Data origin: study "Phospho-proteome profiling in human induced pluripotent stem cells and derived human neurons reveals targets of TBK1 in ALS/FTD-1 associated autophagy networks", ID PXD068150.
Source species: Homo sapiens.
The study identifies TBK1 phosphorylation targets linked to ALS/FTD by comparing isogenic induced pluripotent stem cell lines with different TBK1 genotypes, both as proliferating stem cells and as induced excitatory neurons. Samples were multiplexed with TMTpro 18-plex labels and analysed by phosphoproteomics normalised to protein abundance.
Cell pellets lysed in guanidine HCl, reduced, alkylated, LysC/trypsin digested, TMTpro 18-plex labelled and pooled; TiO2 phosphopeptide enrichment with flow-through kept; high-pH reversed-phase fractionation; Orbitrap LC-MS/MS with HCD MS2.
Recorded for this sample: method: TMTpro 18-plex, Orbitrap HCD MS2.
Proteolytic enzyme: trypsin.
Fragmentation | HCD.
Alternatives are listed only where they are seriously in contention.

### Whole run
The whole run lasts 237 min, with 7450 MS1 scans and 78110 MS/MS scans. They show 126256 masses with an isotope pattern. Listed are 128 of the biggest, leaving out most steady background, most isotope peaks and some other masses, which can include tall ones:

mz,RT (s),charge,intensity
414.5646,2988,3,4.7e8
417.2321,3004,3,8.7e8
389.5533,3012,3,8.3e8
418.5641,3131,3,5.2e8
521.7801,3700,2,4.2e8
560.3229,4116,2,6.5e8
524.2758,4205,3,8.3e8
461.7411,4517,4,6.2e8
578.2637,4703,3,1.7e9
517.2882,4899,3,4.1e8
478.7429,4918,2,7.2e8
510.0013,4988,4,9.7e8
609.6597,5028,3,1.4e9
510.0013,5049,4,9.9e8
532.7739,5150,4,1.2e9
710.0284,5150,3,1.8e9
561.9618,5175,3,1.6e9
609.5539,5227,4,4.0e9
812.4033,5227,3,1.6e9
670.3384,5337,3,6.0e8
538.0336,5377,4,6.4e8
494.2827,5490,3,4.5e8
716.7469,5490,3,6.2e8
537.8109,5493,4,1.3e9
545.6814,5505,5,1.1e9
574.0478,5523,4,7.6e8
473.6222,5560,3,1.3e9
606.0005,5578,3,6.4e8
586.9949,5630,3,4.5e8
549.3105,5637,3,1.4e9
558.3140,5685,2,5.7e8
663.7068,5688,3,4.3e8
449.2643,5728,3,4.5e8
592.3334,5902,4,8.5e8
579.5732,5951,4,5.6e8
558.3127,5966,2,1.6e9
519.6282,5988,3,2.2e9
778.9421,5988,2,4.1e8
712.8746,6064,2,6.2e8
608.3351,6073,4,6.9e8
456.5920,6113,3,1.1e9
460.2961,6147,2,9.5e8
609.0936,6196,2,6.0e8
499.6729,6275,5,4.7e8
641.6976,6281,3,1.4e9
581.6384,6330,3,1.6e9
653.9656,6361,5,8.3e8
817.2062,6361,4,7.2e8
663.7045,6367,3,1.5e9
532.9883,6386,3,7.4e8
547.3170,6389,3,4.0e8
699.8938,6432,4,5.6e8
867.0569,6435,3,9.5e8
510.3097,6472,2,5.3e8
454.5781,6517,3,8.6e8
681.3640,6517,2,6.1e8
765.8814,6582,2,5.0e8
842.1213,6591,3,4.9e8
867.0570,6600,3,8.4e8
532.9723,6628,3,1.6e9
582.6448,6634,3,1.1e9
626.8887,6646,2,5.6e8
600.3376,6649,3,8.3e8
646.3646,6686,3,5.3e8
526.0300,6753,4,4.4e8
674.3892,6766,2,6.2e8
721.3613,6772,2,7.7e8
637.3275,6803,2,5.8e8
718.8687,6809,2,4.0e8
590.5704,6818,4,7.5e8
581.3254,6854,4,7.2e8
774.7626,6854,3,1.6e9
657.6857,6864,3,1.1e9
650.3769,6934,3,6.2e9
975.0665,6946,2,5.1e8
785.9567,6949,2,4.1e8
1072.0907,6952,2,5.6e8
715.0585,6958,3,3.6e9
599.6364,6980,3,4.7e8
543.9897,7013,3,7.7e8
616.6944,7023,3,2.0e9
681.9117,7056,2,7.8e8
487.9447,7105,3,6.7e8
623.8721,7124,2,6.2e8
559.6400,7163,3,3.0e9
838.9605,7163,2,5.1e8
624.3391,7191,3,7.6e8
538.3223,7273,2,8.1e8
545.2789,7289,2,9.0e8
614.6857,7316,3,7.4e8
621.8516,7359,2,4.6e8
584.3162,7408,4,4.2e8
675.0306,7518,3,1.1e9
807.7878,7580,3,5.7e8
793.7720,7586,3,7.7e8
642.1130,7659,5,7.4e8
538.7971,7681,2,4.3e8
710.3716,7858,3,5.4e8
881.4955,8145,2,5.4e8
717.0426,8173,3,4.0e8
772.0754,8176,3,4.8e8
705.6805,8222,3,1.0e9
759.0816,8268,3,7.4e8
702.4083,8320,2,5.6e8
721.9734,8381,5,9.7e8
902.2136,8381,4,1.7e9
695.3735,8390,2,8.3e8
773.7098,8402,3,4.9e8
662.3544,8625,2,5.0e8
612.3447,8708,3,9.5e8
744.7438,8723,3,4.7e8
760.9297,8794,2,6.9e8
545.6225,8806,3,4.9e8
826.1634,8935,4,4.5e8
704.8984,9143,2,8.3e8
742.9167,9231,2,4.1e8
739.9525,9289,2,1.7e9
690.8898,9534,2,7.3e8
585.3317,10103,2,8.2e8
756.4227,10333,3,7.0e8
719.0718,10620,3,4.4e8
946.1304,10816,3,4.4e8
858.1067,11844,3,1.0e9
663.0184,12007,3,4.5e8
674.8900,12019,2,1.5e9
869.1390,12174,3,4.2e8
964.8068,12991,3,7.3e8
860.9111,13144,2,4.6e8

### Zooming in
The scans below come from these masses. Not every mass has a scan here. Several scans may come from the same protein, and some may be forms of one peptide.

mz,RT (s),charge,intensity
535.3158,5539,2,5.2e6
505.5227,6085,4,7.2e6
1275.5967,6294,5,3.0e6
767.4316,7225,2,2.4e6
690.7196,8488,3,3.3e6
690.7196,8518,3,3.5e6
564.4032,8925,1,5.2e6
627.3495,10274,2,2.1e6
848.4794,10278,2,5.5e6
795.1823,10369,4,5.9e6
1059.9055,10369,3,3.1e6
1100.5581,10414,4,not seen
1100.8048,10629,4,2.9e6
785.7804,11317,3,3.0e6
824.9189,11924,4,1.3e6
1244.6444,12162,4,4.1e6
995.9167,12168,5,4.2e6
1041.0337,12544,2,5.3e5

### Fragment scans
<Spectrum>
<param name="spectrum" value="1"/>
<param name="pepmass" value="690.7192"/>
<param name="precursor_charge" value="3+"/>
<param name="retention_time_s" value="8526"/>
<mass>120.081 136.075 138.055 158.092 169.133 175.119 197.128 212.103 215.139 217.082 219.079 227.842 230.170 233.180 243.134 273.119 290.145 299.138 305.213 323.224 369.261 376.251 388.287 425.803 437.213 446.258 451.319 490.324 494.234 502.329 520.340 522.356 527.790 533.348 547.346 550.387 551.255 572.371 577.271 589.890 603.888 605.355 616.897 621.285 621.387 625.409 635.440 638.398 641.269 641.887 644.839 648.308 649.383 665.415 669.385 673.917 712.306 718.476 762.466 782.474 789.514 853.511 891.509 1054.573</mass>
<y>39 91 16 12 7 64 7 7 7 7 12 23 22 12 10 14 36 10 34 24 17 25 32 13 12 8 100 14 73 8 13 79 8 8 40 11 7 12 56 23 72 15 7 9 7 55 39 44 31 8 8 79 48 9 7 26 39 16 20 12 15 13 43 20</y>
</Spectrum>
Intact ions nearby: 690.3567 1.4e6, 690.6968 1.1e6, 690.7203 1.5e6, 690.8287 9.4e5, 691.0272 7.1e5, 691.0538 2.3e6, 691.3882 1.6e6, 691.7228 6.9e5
Peptide matches:
1. K[+304.2071]SEIEYYAM[+15.9949]LAK[+304.2071]: 0.99
Protein: Large ribosomal subunit protein eL30 (RPL30, P62888)
Ion assignments:
451.32  y(1) +K[+304.2071]
522.36  y(2) +A
635.44  y(3) +L
782.47  y(4) +M[+15.9949]
853.51  y(5) +A
520.34  b(2) +K[+304.2071]S
649.38  b(3) +E
762.47  b(4) +I
891.51  b(5) +E
446.26  b(5) 2+
1054.57  b(6) +Y
527.79  b(6) 2+
644.84  b(8) 2+ +YA
718.48  y(4)-CH4SO
789.51  y(5)-CH4SO
502.33  b(2)-H2O
621.39  a(3)
669.39  prec-CH4SO 3+
136.08  imm. Y
305.21  intact tag

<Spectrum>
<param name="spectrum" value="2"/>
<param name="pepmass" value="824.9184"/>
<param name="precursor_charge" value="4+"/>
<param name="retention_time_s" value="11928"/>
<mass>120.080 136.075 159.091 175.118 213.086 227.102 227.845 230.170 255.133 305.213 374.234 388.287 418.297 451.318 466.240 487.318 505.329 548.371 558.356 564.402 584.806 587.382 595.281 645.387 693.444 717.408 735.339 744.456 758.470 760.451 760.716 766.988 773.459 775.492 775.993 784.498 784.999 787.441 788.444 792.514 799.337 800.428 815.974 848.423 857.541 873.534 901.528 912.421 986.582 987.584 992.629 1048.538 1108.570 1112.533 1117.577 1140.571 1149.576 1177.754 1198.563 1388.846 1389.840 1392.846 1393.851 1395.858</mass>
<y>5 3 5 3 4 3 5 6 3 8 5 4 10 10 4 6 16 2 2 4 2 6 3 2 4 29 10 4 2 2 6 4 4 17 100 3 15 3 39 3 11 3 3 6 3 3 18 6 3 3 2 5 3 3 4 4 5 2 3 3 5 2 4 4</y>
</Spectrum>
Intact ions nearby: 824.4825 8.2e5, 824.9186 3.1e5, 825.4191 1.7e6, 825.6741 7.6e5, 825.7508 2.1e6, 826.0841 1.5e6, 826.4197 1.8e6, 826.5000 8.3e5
Peptide matches:
1. [+304.2071]-LSPDAIPGK[+304.2071]WTS[+79.9663]QDSLLGM[+15.9949]EFSGR: 0.65
2. [+304.2071]-LSPDAIPGK[+304.2071]WT[+79.9663]SQDSLLGM[+15.9949]EFSGR: 0.25
3. [+304.2071]-LSPDAIPGK[+304.2071]WTSQDS[+79.9663]LLGM[+15.9949]EFSGR: 0.05
The peaks do not settle the modification site.
Protein: Fatty acid synthase (FASN, P49327)
Ion assignments (best match):
175.12  y(1) +R
466.24  y(4) +FSG
595.28  y(5) +E
799.34  y(7) +GM[+15.9949]
912.42  y(8) +L
1112.53  y(10) +SL
1198.56  y(18) 2+
418.30  b(1) +[+304.2071]-L
505.33  b(2) +S
717.41  b(4) +PD
788.44  b(5) +A
901.53  b(6) +I
744.46  b(9) 2+ +PGK[+304.2071]
735.34  y(7)-CH4SO
848.42  y(8)-CH4SO
1048.54  y(10)-CH4SO
1149.58  y(18)-H3PO4 2+
487.32  b(2)-H2O
760.45  a(5)
873.53  a(6)
800.43  prec-H3PO4 4+
587.38  PGK[+304.2071] internal
773.46  PGK[+304.2071]W internal
120.08  imm. F
159.09  imm. W
305.21  intact tag

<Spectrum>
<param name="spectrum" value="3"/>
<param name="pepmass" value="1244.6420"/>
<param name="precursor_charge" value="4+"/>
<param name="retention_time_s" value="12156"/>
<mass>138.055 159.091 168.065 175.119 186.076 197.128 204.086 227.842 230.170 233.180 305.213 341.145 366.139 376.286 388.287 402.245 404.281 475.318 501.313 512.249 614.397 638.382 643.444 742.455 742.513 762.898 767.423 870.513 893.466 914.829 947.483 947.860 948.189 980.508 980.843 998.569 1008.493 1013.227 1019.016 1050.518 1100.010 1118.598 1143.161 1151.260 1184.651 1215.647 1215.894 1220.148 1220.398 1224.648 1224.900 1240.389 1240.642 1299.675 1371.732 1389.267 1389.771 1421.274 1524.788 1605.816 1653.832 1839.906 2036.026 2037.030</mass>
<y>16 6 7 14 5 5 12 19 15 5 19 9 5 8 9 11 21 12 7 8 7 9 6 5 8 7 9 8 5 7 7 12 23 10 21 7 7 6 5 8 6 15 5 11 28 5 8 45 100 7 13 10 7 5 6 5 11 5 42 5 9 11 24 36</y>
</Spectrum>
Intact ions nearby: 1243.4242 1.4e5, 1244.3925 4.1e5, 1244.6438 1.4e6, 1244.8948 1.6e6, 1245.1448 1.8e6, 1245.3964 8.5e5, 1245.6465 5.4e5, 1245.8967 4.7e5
Peptide matches:
1. [+304.2071]-VAYEGS[+79.9663]DSEK[+304.2071]GEGAEPLK[+304.2071]VPVWEPQDWQQQLVNIR picked at isotope +1: 0.80
2. [+304.2071]-VAYEGSDS[+79.9663]EK[+304.2071]GEGAEPLK[+304.2071]VPVWEPQDWQQQLVNIR picked at isotope +1: 0.20
The peaks do not settle the modification site.
Protein: Endonuclease III-like protein 1 (NTHL1, P78549)
Ion assignments (best match):
175.12  y(1) +R
402.25  y(3) +NI
501.31  y(4) +V
614.40  y(5) +L
742.46  y(6) +Q
870.51  y(7) +Q
998.57  y(8) +Q
1184.65  y(9) +W
1299.68  y(10) +D
1524.79  y(12) +PQ
762.90  y(12) 2+
1653.83  y(13) +E
1839.91  y(14) +W
2036.03  y(16) +PV
1389.27  y(20) 2+
404.28  b(1) +[+304.2071]-V
475.32  b(2) +A
638.38  b(3) +Y
767.42  b(4) +E
947.48  b(18) 3+
980.51  b(19) 3+ +V
893.47  b(6)-H3PO4
1008.49  b(7)-H3PO4
1050.52  b(15)-H3PO4 2+
1371.73  b(18)-H3PO4 2+
1421.27  b(19)-H3PO4 2+
376.29  a(1)
341.15  PQD internal
512.25  PVWE internal
643.44  PLK[+304.2071] internal
742.51  PLK[+304.2071]V internal
159.09  imm. W
305.21  intact tag
980.84  b(19) 3+ isotope
1389.77  y(20) 2+ isotope
2037.03  y(16) isotope

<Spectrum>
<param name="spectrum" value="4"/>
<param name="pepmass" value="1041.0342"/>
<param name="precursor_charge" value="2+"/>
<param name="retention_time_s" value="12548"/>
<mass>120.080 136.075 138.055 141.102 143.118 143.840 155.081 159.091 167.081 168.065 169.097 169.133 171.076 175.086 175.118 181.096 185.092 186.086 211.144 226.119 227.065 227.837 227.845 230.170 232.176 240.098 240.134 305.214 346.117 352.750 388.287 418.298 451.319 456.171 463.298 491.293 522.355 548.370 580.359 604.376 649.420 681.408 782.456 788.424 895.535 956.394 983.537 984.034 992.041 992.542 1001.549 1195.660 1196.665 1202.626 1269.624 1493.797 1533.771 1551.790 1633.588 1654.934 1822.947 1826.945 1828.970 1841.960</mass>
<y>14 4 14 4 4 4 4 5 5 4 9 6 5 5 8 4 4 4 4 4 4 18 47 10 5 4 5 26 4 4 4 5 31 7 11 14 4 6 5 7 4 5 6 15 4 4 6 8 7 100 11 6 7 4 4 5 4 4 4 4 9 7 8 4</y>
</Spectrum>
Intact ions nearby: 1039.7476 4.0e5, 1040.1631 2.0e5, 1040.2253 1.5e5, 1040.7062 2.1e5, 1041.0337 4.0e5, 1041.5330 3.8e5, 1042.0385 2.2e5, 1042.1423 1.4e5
Peptide matches:
1. [+304.2071]-WIS[+79.9663]DWNLTTEK[+304.2071]: 0.99
Protein: Eukaryotic translation initiation factor 3 subunit M (EIF3M, Q7L2H7)
Ion assignments:
451.32  y(1) +K[+304.2071]
580.36  y(2) +E
681.41  y(3) +T
782.46  y(4) +T
895.54  y(5) +L
1195.66  y(7) +WN
491.29  b(1) +[+304.2071]-W
604.38  b(2) +I
788.42  b(4)-H3PO4
463.30  a(1)
992.04  prec-H3PO4 2+
159.09  imm. W
305.21  intact tag
1196.67  y(7) isotope

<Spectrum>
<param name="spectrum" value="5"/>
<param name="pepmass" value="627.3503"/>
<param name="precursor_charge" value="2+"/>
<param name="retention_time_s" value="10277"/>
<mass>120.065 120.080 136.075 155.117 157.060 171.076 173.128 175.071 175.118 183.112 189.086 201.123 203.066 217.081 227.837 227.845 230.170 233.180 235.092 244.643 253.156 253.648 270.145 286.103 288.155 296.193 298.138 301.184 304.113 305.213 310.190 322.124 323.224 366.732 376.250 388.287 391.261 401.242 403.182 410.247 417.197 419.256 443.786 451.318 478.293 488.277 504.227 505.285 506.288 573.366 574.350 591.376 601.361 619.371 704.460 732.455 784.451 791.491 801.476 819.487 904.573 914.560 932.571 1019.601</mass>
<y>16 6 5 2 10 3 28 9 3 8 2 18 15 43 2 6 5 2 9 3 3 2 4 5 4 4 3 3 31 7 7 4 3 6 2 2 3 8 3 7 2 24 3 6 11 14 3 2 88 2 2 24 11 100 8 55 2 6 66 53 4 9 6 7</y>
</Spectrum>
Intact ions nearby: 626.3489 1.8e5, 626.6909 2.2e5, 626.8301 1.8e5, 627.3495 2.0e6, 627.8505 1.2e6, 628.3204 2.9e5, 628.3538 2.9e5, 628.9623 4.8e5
Peptide matches:
1. [+304.2071]-NSLLSLSDT: 0.99
Protein: Eukaryotic translation initiation factor 3 subunit M (EIF3M, Q7L2H7)
Ion assignments:
120.07  y(1) +T
235.09  y(2) +D
322.12  y(3) +S
419.26  b(1) +[+304.2071]-N
506.29  b(2) +S
619.37  b(3) +L
732.46  b(4) +L
819.49  b(5) +S
932.57  b(6) +L
1019.60  b(7) +S
217.08  y(2)-H2O
304.11  y(3)-H2O
417.20  y(4)-H2O
504.23  y(5)-H2O
488.28  b(2)-H2O
601.36  b(3)-H2O
801.48  b(5)-H2O
914.56  b(6)-H2O
391.26  a(1)
478.29  a(2)
591.38  a(3)
704.46  a(4)
791.49  a(5)
904.57  a(6)
173.13  SL-CO internal
175.07  SD-CO internal
183.11  SL-H2O internal
201.12  SL internal
203.07  SD internal
270.15  SLS-H2O internal
288.16  SLS internal
403.18  SLSD internal
305.21  intact tag

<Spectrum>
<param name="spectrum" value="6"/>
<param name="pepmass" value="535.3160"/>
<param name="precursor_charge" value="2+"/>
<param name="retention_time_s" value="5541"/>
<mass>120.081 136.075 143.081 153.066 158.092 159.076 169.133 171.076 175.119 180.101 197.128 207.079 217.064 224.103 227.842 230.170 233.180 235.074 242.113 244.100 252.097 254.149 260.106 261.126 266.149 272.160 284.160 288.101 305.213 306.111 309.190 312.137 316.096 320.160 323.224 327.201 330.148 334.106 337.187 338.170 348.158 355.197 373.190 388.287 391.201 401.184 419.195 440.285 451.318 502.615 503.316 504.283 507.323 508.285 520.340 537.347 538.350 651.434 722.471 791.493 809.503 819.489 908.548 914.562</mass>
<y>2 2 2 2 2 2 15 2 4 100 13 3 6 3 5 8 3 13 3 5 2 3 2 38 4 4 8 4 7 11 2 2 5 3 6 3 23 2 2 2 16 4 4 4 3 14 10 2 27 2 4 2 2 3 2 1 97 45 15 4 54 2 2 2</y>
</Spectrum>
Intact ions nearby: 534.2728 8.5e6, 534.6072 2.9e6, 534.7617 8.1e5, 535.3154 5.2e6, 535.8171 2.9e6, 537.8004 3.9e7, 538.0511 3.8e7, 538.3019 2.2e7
Peptide matches:
1. LM[+15.9949]SAISK[+304.2071]: 0.99
Protein: Fatty acid synthase (FASN, P49327)
Ion assignments:
451.32  y(1) +K[+304.2071]
538.35  y(2) +S
651.43  y(3) +I
722.47  y(4) +A
809.50  y(5) +S
261.13  b(2) +LM[+15.9949]
348.16  b(3) +S
419.20  b(4) +A
520.34  y(2)-H2O
791.49  y(5)-H2O
197.13  b(2)-CH4SO
284.16  b(3)-CH4SO
330.15  b(3)-H2O
355.20  b(4)-CH4SO
401.18  b(4)-H2O
320.16  a(3)
391.20  a(4)
503.32  prec-CH4SO 2+
159.08  SA internal
207.08  M[+15.9949]S-CO internal
217.06  M[+15.9949]S-H2O internal
235.07  M[+15.9949]S internal
254.15  SAI-H2O internal
272.16  SAI internal
288.10  M[+15.9949]SA-H2O internal
306.11  M[+15.9949]SA internal
305.21  intact tag

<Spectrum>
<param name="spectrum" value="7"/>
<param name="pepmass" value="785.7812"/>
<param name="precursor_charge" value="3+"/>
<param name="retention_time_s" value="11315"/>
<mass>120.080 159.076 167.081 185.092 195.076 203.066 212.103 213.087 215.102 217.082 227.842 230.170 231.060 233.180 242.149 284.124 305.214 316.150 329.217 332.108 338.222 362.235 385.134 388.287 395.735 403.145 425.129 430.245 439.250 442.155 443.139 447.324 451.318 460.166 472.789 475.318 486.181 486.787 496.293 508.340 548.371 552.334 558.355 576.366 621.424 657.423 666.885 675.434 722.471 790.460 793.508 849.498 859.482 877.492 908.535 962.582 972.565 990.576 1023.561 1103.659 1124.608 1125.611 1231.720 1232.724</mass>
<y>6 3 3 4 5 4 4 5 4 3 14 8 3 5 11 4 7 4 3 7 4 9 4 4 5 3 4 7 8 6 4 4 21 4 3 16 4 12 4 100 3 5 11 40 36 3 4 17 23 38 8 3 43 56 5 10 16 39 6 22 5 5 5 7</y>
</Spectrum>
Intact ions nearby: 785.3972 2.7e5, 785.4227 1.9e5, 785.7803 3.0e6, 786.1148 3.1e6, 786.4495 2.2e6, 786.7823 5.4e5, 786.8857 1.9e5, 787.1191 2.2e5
Peptide matches:
1. [+304.2071]-GLTVDSILQTDDATLGK[+304.2071]: 0.99
Protein: Endonuclease III-like protein 1 (NTHL1, P78549)
Ion assignments:
451.32  y(1) +K[+304.2071]
508.34  y(2) +G
621.42  y(3) +L
722.47  y(4) +T
793.51  y(5) +A
908.54  y(6) +D
1023.56  y(7) +D
1124.61  y(8) +T
362.24  b(1) +[+304.2071]-G
475.32  b(2) +L
576.37  b(3) +T
675.43  b(4) +V
790.46  b(5) +D
877.49  b(6) +S
990.58  b(7) +I
1103.66  b(8) +L
1231.72  b(9) +Q
558.36  b(3)-H2O
657.42  b(4)-H2O
859.48  b(6)-H2O
972.57  b(7)-H2O
447.32  a(2)
548.37  a(3)
849.50  a(6)
962.58  a(7)
203.07  DS internal
215.10  VD internal
217.08  TD internal
231.06  DD internal
242.15  LQ internal
316.15  TVD internal
332.11  TDD internal
403.15  TDDA internal
460.17  QTDD internal
305.21  intact tag
1125.61  y(8) isotope
1232.72  b(9) isotope

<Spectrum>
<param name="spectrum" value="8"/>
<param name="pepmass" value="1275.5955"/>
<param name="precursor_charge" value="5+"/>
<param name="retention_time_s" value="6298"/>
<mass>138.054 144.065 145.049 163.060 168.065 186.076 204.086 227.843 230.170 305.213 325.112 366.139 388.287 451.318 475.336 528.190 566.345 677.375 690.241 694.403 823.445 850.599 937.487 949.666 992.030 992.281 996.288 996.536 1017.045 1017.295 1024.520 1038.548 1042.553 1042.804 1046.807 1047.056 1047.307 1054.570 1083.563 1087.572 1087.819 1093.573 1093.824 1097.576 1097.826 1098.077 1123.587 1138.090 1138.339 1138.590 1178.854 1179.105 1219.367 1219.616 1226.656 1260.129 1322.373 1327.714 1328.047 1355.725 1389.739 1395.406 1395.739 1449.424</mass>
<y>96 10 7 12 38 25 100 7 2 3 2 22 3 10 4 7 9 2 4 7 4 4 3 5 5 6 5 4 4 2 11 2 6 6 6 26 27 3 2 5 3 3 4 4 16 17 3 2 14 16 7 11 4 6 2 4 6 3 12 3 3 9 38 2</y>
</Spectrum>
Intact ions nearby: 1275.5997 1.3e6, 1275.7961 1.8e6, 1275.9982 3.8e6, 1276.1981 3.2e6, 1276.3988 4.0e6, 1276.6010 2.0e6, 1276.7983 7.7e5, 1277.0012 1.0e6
Peptide matches:
1. [+304.2071]-LK[+304.2071]VPESENNK[+304.2071]TSNSSQVSNEQDK[+304.2071] with an N-glycan of about 2595 Da, composition not settled: 0.90
Protein: Transport and Golgi organization protein 1 homolog (MIA3, Q5JRA6)
Ion assignments:
451.32  y(1) +K[+304.2071]
566.35  y(2) +D
694.40  y(3) +Q
823.45  y(4) +E
937.49  y(5) +N
1024.52  y(6) +S
1123.59  y(7) +V
850.60  b(2) +[+304.2071]-LK[+304.2071]
949.67  b(3) +V
475.34  b(3) 2+
677.38  y(3)-NH3
138.05  HexNAc fragment
144.07  HexNAc fragment
168.07  HexNAc-2H2O
186.08  HexNAc-H2O
204.09  HexNAc
366.14  HexHexNAc
528.19  Hex2HexNAc
996.29  Y1 4+
1047.06  Y2 4+
1083.56  Y2+Fuc 4+
1087.57  Y3 4+
1328.05  Y1 3+
1395.74  Y2 3+
305.21  intact tag
996.54  Y1 4+ isotope
1047.31  Y2 4+ isotope
1087.82  Y3 4+ isotope

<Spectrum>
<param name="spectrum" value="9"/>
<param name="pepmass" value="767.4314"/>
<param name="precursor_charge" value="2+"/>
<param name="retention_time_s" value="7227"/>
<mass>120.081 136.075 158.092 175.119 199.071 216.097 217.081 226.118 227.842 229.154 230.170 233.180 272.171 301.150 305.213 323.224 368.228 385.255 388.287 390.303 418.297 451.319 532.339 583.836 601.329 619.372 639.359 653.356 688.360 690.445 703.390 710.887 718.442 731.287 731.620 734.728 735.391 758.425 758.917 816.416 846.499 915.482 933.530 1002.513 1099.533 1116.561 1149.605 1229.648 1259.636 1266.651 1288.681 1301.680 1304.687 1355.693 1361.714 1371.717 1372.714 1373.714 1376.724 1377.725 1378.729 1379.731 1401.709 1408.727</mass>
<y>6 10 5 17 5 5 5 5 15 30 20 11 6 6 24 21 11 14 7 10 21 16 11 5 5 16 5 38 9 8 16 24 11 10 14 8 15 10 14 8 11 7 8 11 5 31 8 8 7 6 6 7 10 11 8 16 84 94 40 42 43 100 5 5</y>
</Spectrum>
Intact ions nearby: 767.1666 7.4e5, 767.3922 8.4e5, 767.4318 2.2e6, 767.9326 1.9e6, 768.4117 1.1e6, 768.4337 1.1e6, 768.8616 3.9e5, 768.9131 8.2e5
Peptide matches:
1. [+304.2071]-LNSVQSSERPL: 0.99
Protein: Fatty acid synthase (FASN, P49327)
Ion assignments:
229.15  y(2) +PL
385.26  y(3) +R
601.33  y(5) +SE
688.36  y(6) +S
816.42  y(7) +Q
915.48  y(8) +V
1002.51  y(9) +S
1116.56  y(10) +N
418.30  b(1) +[+304.2071]-L
532.34  b(2) +N
619.37  b(3) +S
718.44  b(4) +V
846.50  b(5) +Q
933.53  b(6) +S
1149.61  b(8) +SE
653.36  b(9) 2+ +R
368.23  y(3)-NH3
1099.53  y(10)-NH3
1288.68  b(9)-NH3
390.30  a(1)
690.45  a(4)
758.43  prec-H2O 2+
758.92  prec-NH3 2+
301.15  NSV internal
305.21  intact tag

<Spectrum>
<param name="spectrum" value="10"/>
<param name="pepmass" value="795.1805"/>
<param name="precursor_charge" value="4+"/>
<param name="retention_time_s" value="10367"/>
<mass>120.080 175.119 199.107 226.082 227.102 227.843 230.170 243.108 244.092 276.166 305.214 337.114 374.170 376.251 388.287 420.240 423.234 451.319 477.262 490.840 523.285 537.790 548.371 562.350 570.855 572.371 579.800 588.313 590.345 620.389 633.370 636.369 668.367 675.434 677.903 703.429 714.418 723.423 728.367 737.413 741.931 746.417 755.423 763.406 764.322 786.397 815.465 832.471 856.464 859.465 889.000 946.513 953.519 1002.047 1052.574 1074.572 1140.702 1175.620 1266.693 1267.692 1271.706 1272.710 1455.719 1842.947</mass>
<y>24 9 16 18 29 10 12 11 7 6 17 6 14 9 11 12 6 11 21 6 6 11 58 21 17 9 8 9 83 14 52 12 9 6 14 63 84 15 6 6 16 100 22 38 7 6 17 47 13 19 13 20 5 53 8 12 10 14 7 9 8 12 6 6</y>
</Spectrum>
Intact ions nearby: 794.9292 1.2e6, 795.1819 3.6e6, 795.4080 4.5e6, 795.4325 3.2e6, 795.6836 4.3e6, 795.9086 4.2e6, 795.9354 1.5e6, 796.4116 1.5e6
Peptide matches:
1. [+304.2071]-DGLLENQTPEFFQDVC[+57.0215]K[+304.2071]PK[+304.2071]: 0.99
Protein: Fatty acid synthase (FASN, P49327)
Ion assignments:
451.32  y(1) +K[+304.2071]
548.37  y(2) +P
490.84  y(3) 2+ +K[+304.2071]
1140.70  y(4) +C[+57.0215]
570.86  y(4) 2+
620.39  y(5) 2+ +V
677.90  y(6) 2+ +D
741.93  y(7) 2+ +Q
815.47  y(8) 2+ +F
889.00  y(9) 2+ +F
953.52  y(10) 2+ +E
1002.05  y(11) 2+ +P
668.37  y(11) 3+
1052.57  y(12) 2+ +T
420.24  b(1) +[+304.2071]-D
477.26  b(2) +G
590.35  b(3) +L
703.43  b(4) +L
832.47  b(5) +E
946.51  b(6) +N
1074.57  b(7) +Q
1175.62  b(8) +T
562.35  a(3)
675.43  a(4)
199.11  TP internal
226.08  EN-H2O internal
227.10  PE internal
243.11  NQ internal
244.09  EN internal
374.17  PEF internal
764.32  PEFFQD internal
120.08  imm. F
305.21  intact tag

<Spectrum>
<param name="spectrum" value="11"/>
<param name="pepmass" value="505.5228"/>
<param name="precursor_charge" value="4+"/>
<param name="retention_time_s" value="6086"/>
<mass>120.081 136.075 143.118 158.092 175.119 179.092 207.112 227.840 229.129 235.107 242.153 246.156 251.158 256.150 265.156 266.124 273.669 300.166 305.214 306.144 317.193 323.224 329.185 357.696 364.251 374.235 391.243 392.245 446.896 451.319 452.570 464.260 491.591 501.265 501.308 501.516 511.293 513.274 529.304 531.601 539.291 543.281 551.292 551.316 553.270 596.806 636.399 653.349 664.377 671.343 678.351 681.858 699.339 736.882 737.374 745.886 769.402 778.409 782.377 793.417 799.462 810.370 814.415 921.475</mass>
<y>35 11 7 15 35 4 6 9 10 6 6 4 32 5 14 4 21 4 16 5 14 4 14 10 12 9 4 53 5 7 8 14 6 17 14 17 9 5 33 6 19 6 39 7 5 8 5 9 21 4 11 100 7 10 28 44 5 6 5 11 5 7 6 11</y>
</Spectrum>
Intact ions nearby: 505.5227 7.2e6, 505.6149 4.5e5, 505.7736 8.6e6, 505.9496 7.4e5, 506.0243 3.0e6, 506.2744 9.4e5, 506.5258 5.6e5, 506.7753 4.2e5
Peptide matches:
1. [+304.2071]-SHQGLDRQELSFAAR: 0.99
Protein: Fatty acid synthase (FASN, P49327)
Ion assignments:
175.12  y(1) +R
246.16  y(2) +A
317.19  y(3) +A
464.26  y(4) +F
551.29  y(5) +S
664.38  y(6) +L
793.42  y(7) +E
921.48  y(8) +Q
539.29  y(9) 2+ +R
596.81  y(10) 2+ +D
653.35  y(11) 2+ +L
681.86  y(12) 2+ +G
745.89  y(13) 2+ +Q
814.42  y(14) 2+ +H
543.28  y(14) 3+
392.25  b(1) +[+304.2071]-S
529.30  b(2) +H
265.16  b(2) 2+
329.19  b(3) 2+ +Q
357.70  b(4) 2+ +G
678.35  b(9) 2+
452.57  b(9) 3+
778.41  b(11) 2+ +LS
158.09  y(1)-NH3
229.13  y(2)-NH3
300.17  y(3)-NH3
736.88  y(13)-H2O 2+
737.37  y(13)-NH3 2+
511.29  b(2)-H2O
256.15  b(2)-H2O 2+
769.40  b(11)-H2O 2+
364.25  a(1)
501.31  a(2)
501.27  prec-NH3 4+
207.11  SF-CO internal
235.11  SF internal
266.12  HQ internal
306.14  SFA internal
513.27  LDRQ internal
120.08  imm. F
305.21  intact tag
501.52  prec-NH3 4+ isotope

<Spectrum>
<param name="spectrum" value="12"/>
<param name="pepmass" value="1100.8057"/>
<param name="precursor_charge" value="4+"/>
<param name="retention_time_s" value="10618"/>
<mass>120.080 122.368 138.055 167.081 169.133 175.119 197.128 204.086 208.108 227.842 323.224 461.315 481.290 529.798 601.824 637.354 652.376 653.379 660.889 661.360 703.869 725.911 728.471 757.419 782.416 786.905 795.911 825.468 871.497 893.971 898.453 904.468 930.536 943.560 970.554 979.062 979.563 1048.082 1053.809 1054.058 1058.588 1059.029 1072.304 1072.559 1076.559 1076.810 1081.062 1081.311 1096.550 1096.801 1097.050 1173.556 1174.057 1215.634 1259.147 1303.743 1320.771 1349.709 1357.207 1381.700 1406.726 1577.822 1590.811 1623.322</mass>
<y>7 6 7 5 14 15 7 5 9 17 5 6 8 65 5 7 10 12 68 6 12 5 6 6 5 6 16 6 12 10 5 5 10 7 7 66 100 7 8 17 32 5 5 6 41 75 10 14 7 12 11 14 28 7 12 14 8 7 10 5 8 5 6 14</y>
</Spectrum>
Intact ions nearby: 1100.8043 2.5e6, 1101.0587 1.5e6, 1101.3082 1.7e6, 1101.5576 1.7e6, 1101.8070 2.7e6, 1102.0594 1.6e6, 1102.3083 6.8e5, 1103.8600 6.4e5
Peptide matches:
1. [+304.2071]-RGPLSQN[+0.9840]GSFGPSPVS[+79.9663]GGEC[+57.0215]SPPLTVEPPVRPLSATLNR: 0.90
Protein: Transport and Golgi organization protein 1 homolog (MIA3, Q5JRA6)
Ion assignments:
175.12  y(1) +R
661.36  y(6)
871.50  y(8) +PL
1320.77  y(12)
660.89  y(12) 2+
825.47  y(15) 2+ +TVE
930.54  y(17) 2+ +PL
979.06  y(18) 2+ +P
461.32  b(1) +[+304.2071]-R
728.47  b(4) +GPL
943.56  b(6) +SQ
1058.59  b(7) +N[+0.9840]
529.80  b(7) 2+
601.82  b(9) 2+ +GS
1349.71  b(10) +F
1406.73  b(11) +G
703.87  b(11) 2+
1590.81  b(13) +PS
795.91  b(13) 2+
893.97  b(15) 2+ +PV
757.42  y(7)-NH3
1303.74  y(12)-NH3
652.38  y(12)-NH3 2+
970.55  y(18)-NH3 2+
786.91  b(13)-H2O 2+
1173.56  b(21)-H3PO4 2+
1096.55  prec-NH3 4+
169.13  PV-CO internal
197.13  PV internal
637.35  PPLTVE internal
120.08  imm. F
979.56  y(18) 2+ isotope
1096.80  prec-NH3 4+ isotope
1097.05  prec-NH3 4+ 2nd isotope
1174.06  b(21)-H3PO4 2+ isotope

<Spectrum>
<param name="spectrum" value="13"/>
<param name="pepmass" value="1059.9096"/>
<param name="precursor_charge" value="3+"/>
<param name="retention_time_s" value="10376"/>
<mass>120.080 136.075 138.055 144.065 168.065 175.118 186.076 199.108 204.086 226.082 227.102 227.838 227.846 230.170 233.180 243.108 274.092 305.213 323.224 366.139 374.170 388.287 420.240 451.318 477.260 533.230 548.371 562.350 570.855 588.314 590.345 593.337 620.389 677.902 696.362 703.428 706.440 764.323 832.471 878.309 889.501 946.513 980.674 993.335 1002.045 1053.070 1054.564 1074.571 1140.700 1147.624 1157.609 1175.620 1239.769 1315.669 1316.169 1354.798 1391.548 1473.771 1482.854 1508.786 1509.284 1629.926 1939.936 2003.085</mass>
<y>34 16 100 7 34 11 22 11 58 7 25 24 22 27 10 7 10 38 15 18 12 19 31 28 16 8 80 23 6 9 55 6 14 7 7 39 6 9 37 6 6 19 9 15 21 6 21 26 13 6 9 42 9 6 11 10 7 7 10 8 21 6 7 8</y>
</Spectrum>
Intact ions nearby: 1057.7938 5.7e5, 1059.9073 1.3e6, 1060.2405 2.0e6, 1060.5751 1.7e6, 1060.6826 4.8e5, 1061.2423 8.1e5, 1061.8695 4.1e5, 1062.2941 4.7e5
The same neutral mass as scan 10, at another charge and at about the same time. The peaks in common include that scan's b(8), y(1), y(2), y(4), y(4) 2+, y(5) 2+, y(6) 2+ and y(11) 2+.
Peptide matches:
1. [+304.2071]-DGLLENQTPEFFQDVC[+57.0215]K[+304.2071]PK[+304.2071]: 0.99
Protein: Fatty acid synthase (FASN, P49327)
Ion assignments:
451.32  y(1) +K[+304.2071]
548.37  y(2) +P
980.67  y(3) +K[+304.2071]
1140.70  y(4) +C[+57.0215]
570.86  y(4) 2+
1239.77  y(5) +V
620.39  y(5) 2+
1354.80  y(6) +D
677.90  y(6) 2+
1482.85  y(7) +Q
1629.93  y(8) +F
2003.09  y(11) +PEF
1002.05  y(11) 2+
420.24  b(1) +[+304.2071]-D
477.26  b(2) +G
590.35  b(3) +L
703.43  b(4) +L
832.47  b(5) +E
946.51  b(6) +N
1074.57  b(7) +Q
1175.62  b(8) +T
1315.67  b(17) 2+
1157.61  b(8)-H2O
562.35  a(3)
1147.62  a(8)
199.11  TP internal
227.10  PE internal
243.11  NQ internal
374.17  PEF internal
593.34  C[+57.0215]K[+304.2071] internal
764.32  PEFFQD internal
120.08  imm. F
305.21  intact tag
1316.17  b(17) 2+ isotope

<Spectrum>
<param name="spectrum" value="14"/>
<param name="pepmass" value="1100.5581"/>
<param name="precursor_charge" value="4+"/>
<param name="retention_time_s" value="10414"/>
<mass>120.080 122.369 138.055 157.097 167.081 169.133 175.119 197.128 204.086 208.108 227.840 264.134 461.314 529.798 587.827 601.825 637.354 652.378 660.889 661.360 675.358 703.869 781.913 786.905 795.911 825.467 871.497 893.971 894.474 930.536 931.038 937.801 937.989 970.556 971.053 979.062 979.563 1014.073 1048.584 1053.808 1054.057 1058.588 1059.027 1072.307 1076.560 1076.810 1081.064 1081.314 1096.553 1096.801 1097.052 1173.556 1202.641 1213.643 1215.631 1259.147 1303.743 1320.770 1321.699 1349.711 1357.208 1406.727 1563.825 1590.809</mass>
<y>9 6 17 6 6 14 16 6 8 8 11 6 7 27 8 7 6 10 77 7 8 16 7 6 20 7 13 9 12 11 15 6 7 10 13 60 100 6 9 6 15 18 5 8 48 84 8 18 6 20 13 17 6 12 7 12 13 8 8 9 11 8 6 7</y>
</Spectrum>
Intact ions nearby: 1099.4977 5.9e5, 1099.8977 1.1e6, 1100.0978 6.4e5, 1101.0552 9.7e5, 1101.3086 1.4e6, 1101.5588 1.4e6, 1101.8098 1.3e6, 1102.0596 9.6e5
Peptide matches:
1. [+304.2071]-RGPLSQNGSFGPSPVSGGEC[+57.0215]S[+79.9663]PPLTVEPPVRPLSATLNR: 0.35
2. [+304.2071]-RGPLSQNGSFGPS[+79.9663]PVSGGEC[+57.0215]SPPLTVEPPVRPLSATLNR: 0.15
3. other: 0.50
The peaks do not settle the modification site.
Protein: Transport and Golgi organization protein 1 homolog (MIA3, Q5JRA6), if the peptide is right
Ion assignments (best match):
175.12  y(1) +R
661.36  y(6)
871.50  y(8) +PL
1320.77  y(12)
660.89  y(12) 2+
825.47  y(15) 2+ +TVE
930.54  y(17) 2+ +PL
979.06  y(18) 2+ +P
461.31  b(1) +[+304.2071]-R
1303.74  y(12)-NH3
652.38  y(12)-NH3 2+
970.56  y(18)-NH3 2+
1054.06  y(19)-NH3 2+
786.91  b(13)-NH3 2+
637.35  PPLTVE internal
120.08  imm. F
931.04  y(17) 2+ isotope
971.05  y(18)-NH3 2+ isotope
979.56  y(18) 2+ isotope

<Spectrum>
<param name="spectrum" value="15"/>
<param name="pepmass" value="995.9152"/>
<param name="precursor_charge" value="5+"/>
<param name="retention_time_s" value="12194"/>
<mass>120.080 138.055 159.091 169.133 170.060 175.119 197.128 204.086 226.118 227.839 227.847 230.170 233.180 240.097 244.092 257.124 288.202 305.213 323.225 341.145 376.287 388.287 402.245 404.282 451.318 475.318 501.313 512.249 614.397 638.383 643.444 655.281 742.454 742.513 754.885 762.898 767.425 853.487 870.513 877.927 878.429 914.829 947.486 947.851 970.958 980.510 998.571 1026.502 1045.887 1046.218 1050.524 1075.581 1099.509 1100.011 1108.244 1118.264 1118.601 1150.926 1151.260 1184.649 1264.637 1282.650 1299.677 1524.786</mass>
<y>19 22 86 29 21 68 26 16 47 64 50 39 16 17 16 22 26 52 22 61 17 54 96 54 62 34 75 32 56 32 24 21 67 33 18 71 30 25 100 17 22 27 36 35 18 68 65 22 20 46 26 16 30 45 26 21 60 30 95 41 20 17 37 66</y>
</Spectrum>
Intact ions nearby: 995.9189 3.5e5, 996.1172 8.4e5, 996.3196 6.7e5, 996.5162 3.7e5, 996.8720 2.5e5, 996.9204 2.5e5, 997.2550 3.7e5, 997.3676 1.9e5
Peptide matches:
1. [+304.2071]-VAYEGSDS[+79.9663]EK[+304.2071]GEGAEPLK[+304.2071]VPVWEPQDWQQQLVNIR picked at isotope +1: 0.85
2. [+304.2071]-VAYEGS[+79.9663]DSEK[+304.2071]GEGAEPLK[+304.2071]VPVWEPQDWQQQLVNIR picked at isotope +1: 0.15
The peaks do not settle the modification site.
Protein: Endonuclease III-like protein 1 (NTHL1, P78549)
Ion assignments (best match):
175.12  y(1) +R
288.20  y(2) +I
402.25  y(3) +N
501.31  y(4) +V
614.40  y(5) +L
742.45  y(6) +Q
870.51  y(7) +Q
998.57  y(8) +Q
1184.65  y(9) +W
1299.68  y(10) +D
1524.79  y(12) +PQ
762.90  y(12) 2+
404.28  b(1) +[+304.2071]-V
475.32  b(2) +A
638.38  b(3) +Y
767.43  b(4) +E
1026.50  b(7) +GSD
877.93  b(10) 2+ +S[+79.9663]EK[+304.2071]
970.96  b(12) 2+ +GE
1099.51  b(15) 2+ +GAE
947.49  b(18) 3+ +PLK[+304.2071]
980.51  b(19) 3+ +V
1045.89  b(21) 3+ +PV
1150.93  b(23) 3+ +WE
853.49  y(7)-NH3
1282.65  y(10)-NH3
1050.52  b(15)-H3PO4 2+
376.29  a(1)
169.13  VP-CO internal
197.13  VP internal
226.12  PQ internal
244.09  QD internal
257.12  QQ internal
341.15  PQD internal
512.25  PVWE internal
643.44  PLK[+304.2071] internal
655.28  PQDWQ internal
742.51  PLK[+304.2071]V internal
159.09  imm. W
305.21  intact tag
878.43  b(10) 2+ isotope
1046.22  b(21) 3+ isotope
1100.01  b(15) 2+ isotope
1151.26  b(23) 3+ isotope

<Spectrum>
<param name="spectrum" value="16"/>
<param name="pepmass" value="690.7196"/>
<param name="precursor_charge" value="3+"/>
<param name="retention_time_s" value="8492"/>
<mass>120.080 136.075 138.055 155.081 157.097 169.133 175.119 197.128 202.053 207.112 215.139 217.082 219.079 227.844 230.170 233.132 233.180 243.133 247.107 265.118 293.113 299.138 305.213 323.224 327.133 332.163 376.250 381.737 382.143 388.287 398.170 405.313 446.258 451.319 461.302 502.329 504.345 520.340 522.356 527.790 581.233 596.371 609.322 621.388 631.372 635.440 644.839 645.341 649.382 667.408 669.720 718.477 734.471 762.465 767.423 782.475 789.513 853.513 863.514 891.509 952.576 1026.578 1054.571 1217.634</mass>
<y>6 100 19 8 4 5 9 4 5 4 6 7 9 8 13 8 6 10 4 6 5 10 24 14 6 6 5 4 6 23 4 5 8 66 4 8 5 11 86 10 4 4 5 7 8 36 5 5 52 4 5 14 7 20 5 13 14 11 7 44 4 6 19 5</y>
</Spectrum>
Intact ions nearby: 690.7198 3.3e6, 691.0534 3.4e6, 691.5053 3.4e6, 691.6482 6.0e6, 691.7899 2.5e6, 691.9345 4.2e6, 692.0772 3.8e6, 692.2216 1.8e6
Same precursor as scan 1. The peaks in common include scan 1's b(6), b(6) 2+, b(8) 2+, y(1), y(2), y(3), y(4) and y(5).
Peptide matches:
1. K[+304.2071]SEIEYYAM[+15.9949]LAK[+304.2071]: 0.95
Protein: Large ribosomal subunit protein eL30 (RPL30, P62888)
Ion assignments:
451.32  y(1) +K[+304.2071]
522.36  y(2) +A
635.44  y(3) +L
782.48  y(4) +M[+15.9949]
853.51  y(5) +A
520.34  b(2) +K[+304.2071]S
649.38  b(3) +E
762.47  b(4) +I
381.74  b(4) 2+
891.51  b(5) +E
446.26  b(5) 2+
1054.57  b(6) +Y
527.79  b(6) 2+
1217.63  b(7) +Y
609.32  b(7) 2+
644.84  b(8) 2+ +A
504.35  y(2)-H2O
718.48  y(4)-CH4SO
789.51  y(5)-CH4SO
952.58  y(6)-CH4SO
502.33  b(2)-H2O
631.37  b(3)-H2O
405.31  a(1)
621.39  a(3)
734.47  a(4)
863.51  a(5)
1026.58  a(6)
215.14  EI-CO internal
217.08  SE internal
219.08  AM[+15.9949] internal
243.13  EI internal
265.12  EY-CO internal
293.11  EY internal
299.14  YY-CO internal
327.13  YY internal
332.16  AM[+15.9949]L internal
382.14  YAM[+15.9949] internal
398.17  YYA internal
136.08  imm. Y
305.21  intact tag
645.34  b(8) 2+ isotope

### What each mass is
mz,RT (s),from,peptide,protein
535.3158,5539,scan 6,LM[+15.9949]SAISK[+304.2071],FASN
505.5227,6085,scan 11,[+304.2071]-SHQGLDRQELSFAAR,FASN
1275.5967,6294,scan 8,"[+304.2071]-LK[+304.2071]VPESENNK[+304.2071]TSNSSQVSNEQDK[+304.2071], glycosylated (about 2595 Da of glycan, composition uncertain)",MIA3
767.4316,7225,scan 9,[+304.2071]-LNSVQSSERPL,FASN
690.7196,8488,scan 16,K[+304.2071]SEIEYYAM[+15.9949]LAK[+304.2071],RPL30
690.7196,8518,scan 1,K[+304.2071]SEIEYYAM[+15.9949]LAK[+304.2071],RPL30
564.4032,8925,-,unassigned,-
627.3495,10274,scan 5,[+304.2071]-NSLLSLSDT,EIF3M
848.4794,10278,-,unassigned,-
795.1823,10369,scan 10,[+304.2071]-DGLLENQTPEFFQDVC[+57.0215]K[+304.2071]PK[+304.2071],FASN
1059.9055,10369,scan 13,[+304.2071]-DGLLENQTPEFFQDVC[+57.0215]K[+304.2071]PK[+304.2071],FASN
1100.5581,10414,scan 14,[+304.2071]-RGPLSQNGSFGPSPVSGGEC[+57.0215]S[+79.9663]PPLTVEPPVRPLSATLNR (only a guess),"MIA3, if the peptide is right"
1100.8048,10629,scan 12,[+304.2071]-RGPLSQN[+0.9840]GSFGPSPVS[+79.9663]GGEC[+57.0215]SPPLTVEPPVRPLSATLNR,MIA3
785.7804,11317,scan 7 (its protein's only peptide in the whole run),[+304.2071]-GLTVDSILQTDDATLGK[+304.2071],NTHL1 (rests on one peptide)
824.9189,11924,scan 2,[+304.2071]-LSPDAIPGK[+304.2071]WTS[+79.9663]QDSLLGM[+15.9949]EFSGR (site uncertain),FASN
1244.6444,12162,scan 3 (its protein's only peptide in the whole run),[+304.2071]-VAYEGS[+79.9663]DSEK[+304.2071]GEGAEPLK[+304.2071]VPVWEPQDWQQQLVNIR picked at isotope +1 (site uncertain),NTHL1 (rests on one peptide)
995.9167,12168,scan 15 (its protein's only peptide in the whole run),[+304.2071]-VAYEGSDS[+79.9663]EK[+304.2071]GEGAEPLK[+304.2071]VPVWEPQDWQQQLVNIR picked at isotope +1 (site uncertain),NTHL1 (rests on one peptide)
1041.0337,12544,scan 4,[+304.2071]-WIS[+79.9663]DWNLTTEK[+304.2071],EIF3M

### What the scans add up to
- Scans 2, 6, 9, 10, 11 and 13: 5 peptides of Fatty acid synthase (FASN, P49327). These scans cover residues 1583-1606, 1872-1878, 1977-1995, 2234-2244 and 2407-2421 of its 2511 residues.
- Scans 3, 7 and 15: 2 peptides of Endonuclease III-like protein 1 (NTHL1, P78549). These scans cover residues 58-92 and 150-166 of its 304 residues.
- Scans 4 and 5: 2 peptides of Eukaryotic translation initiation factor 3 subunit M (EIF3M, Q7L2H7). These scans cover residues 150-160 and 366-374 of its 374 residues.
- Scans 8 and 12: 2 peptides of Transport and Golgi organization protein 1 homolog (MIA3, Q5JRA6). These scans cover residues 238-260 and 1658-1696 of its 1907 residues. Scan 14 may belong here too.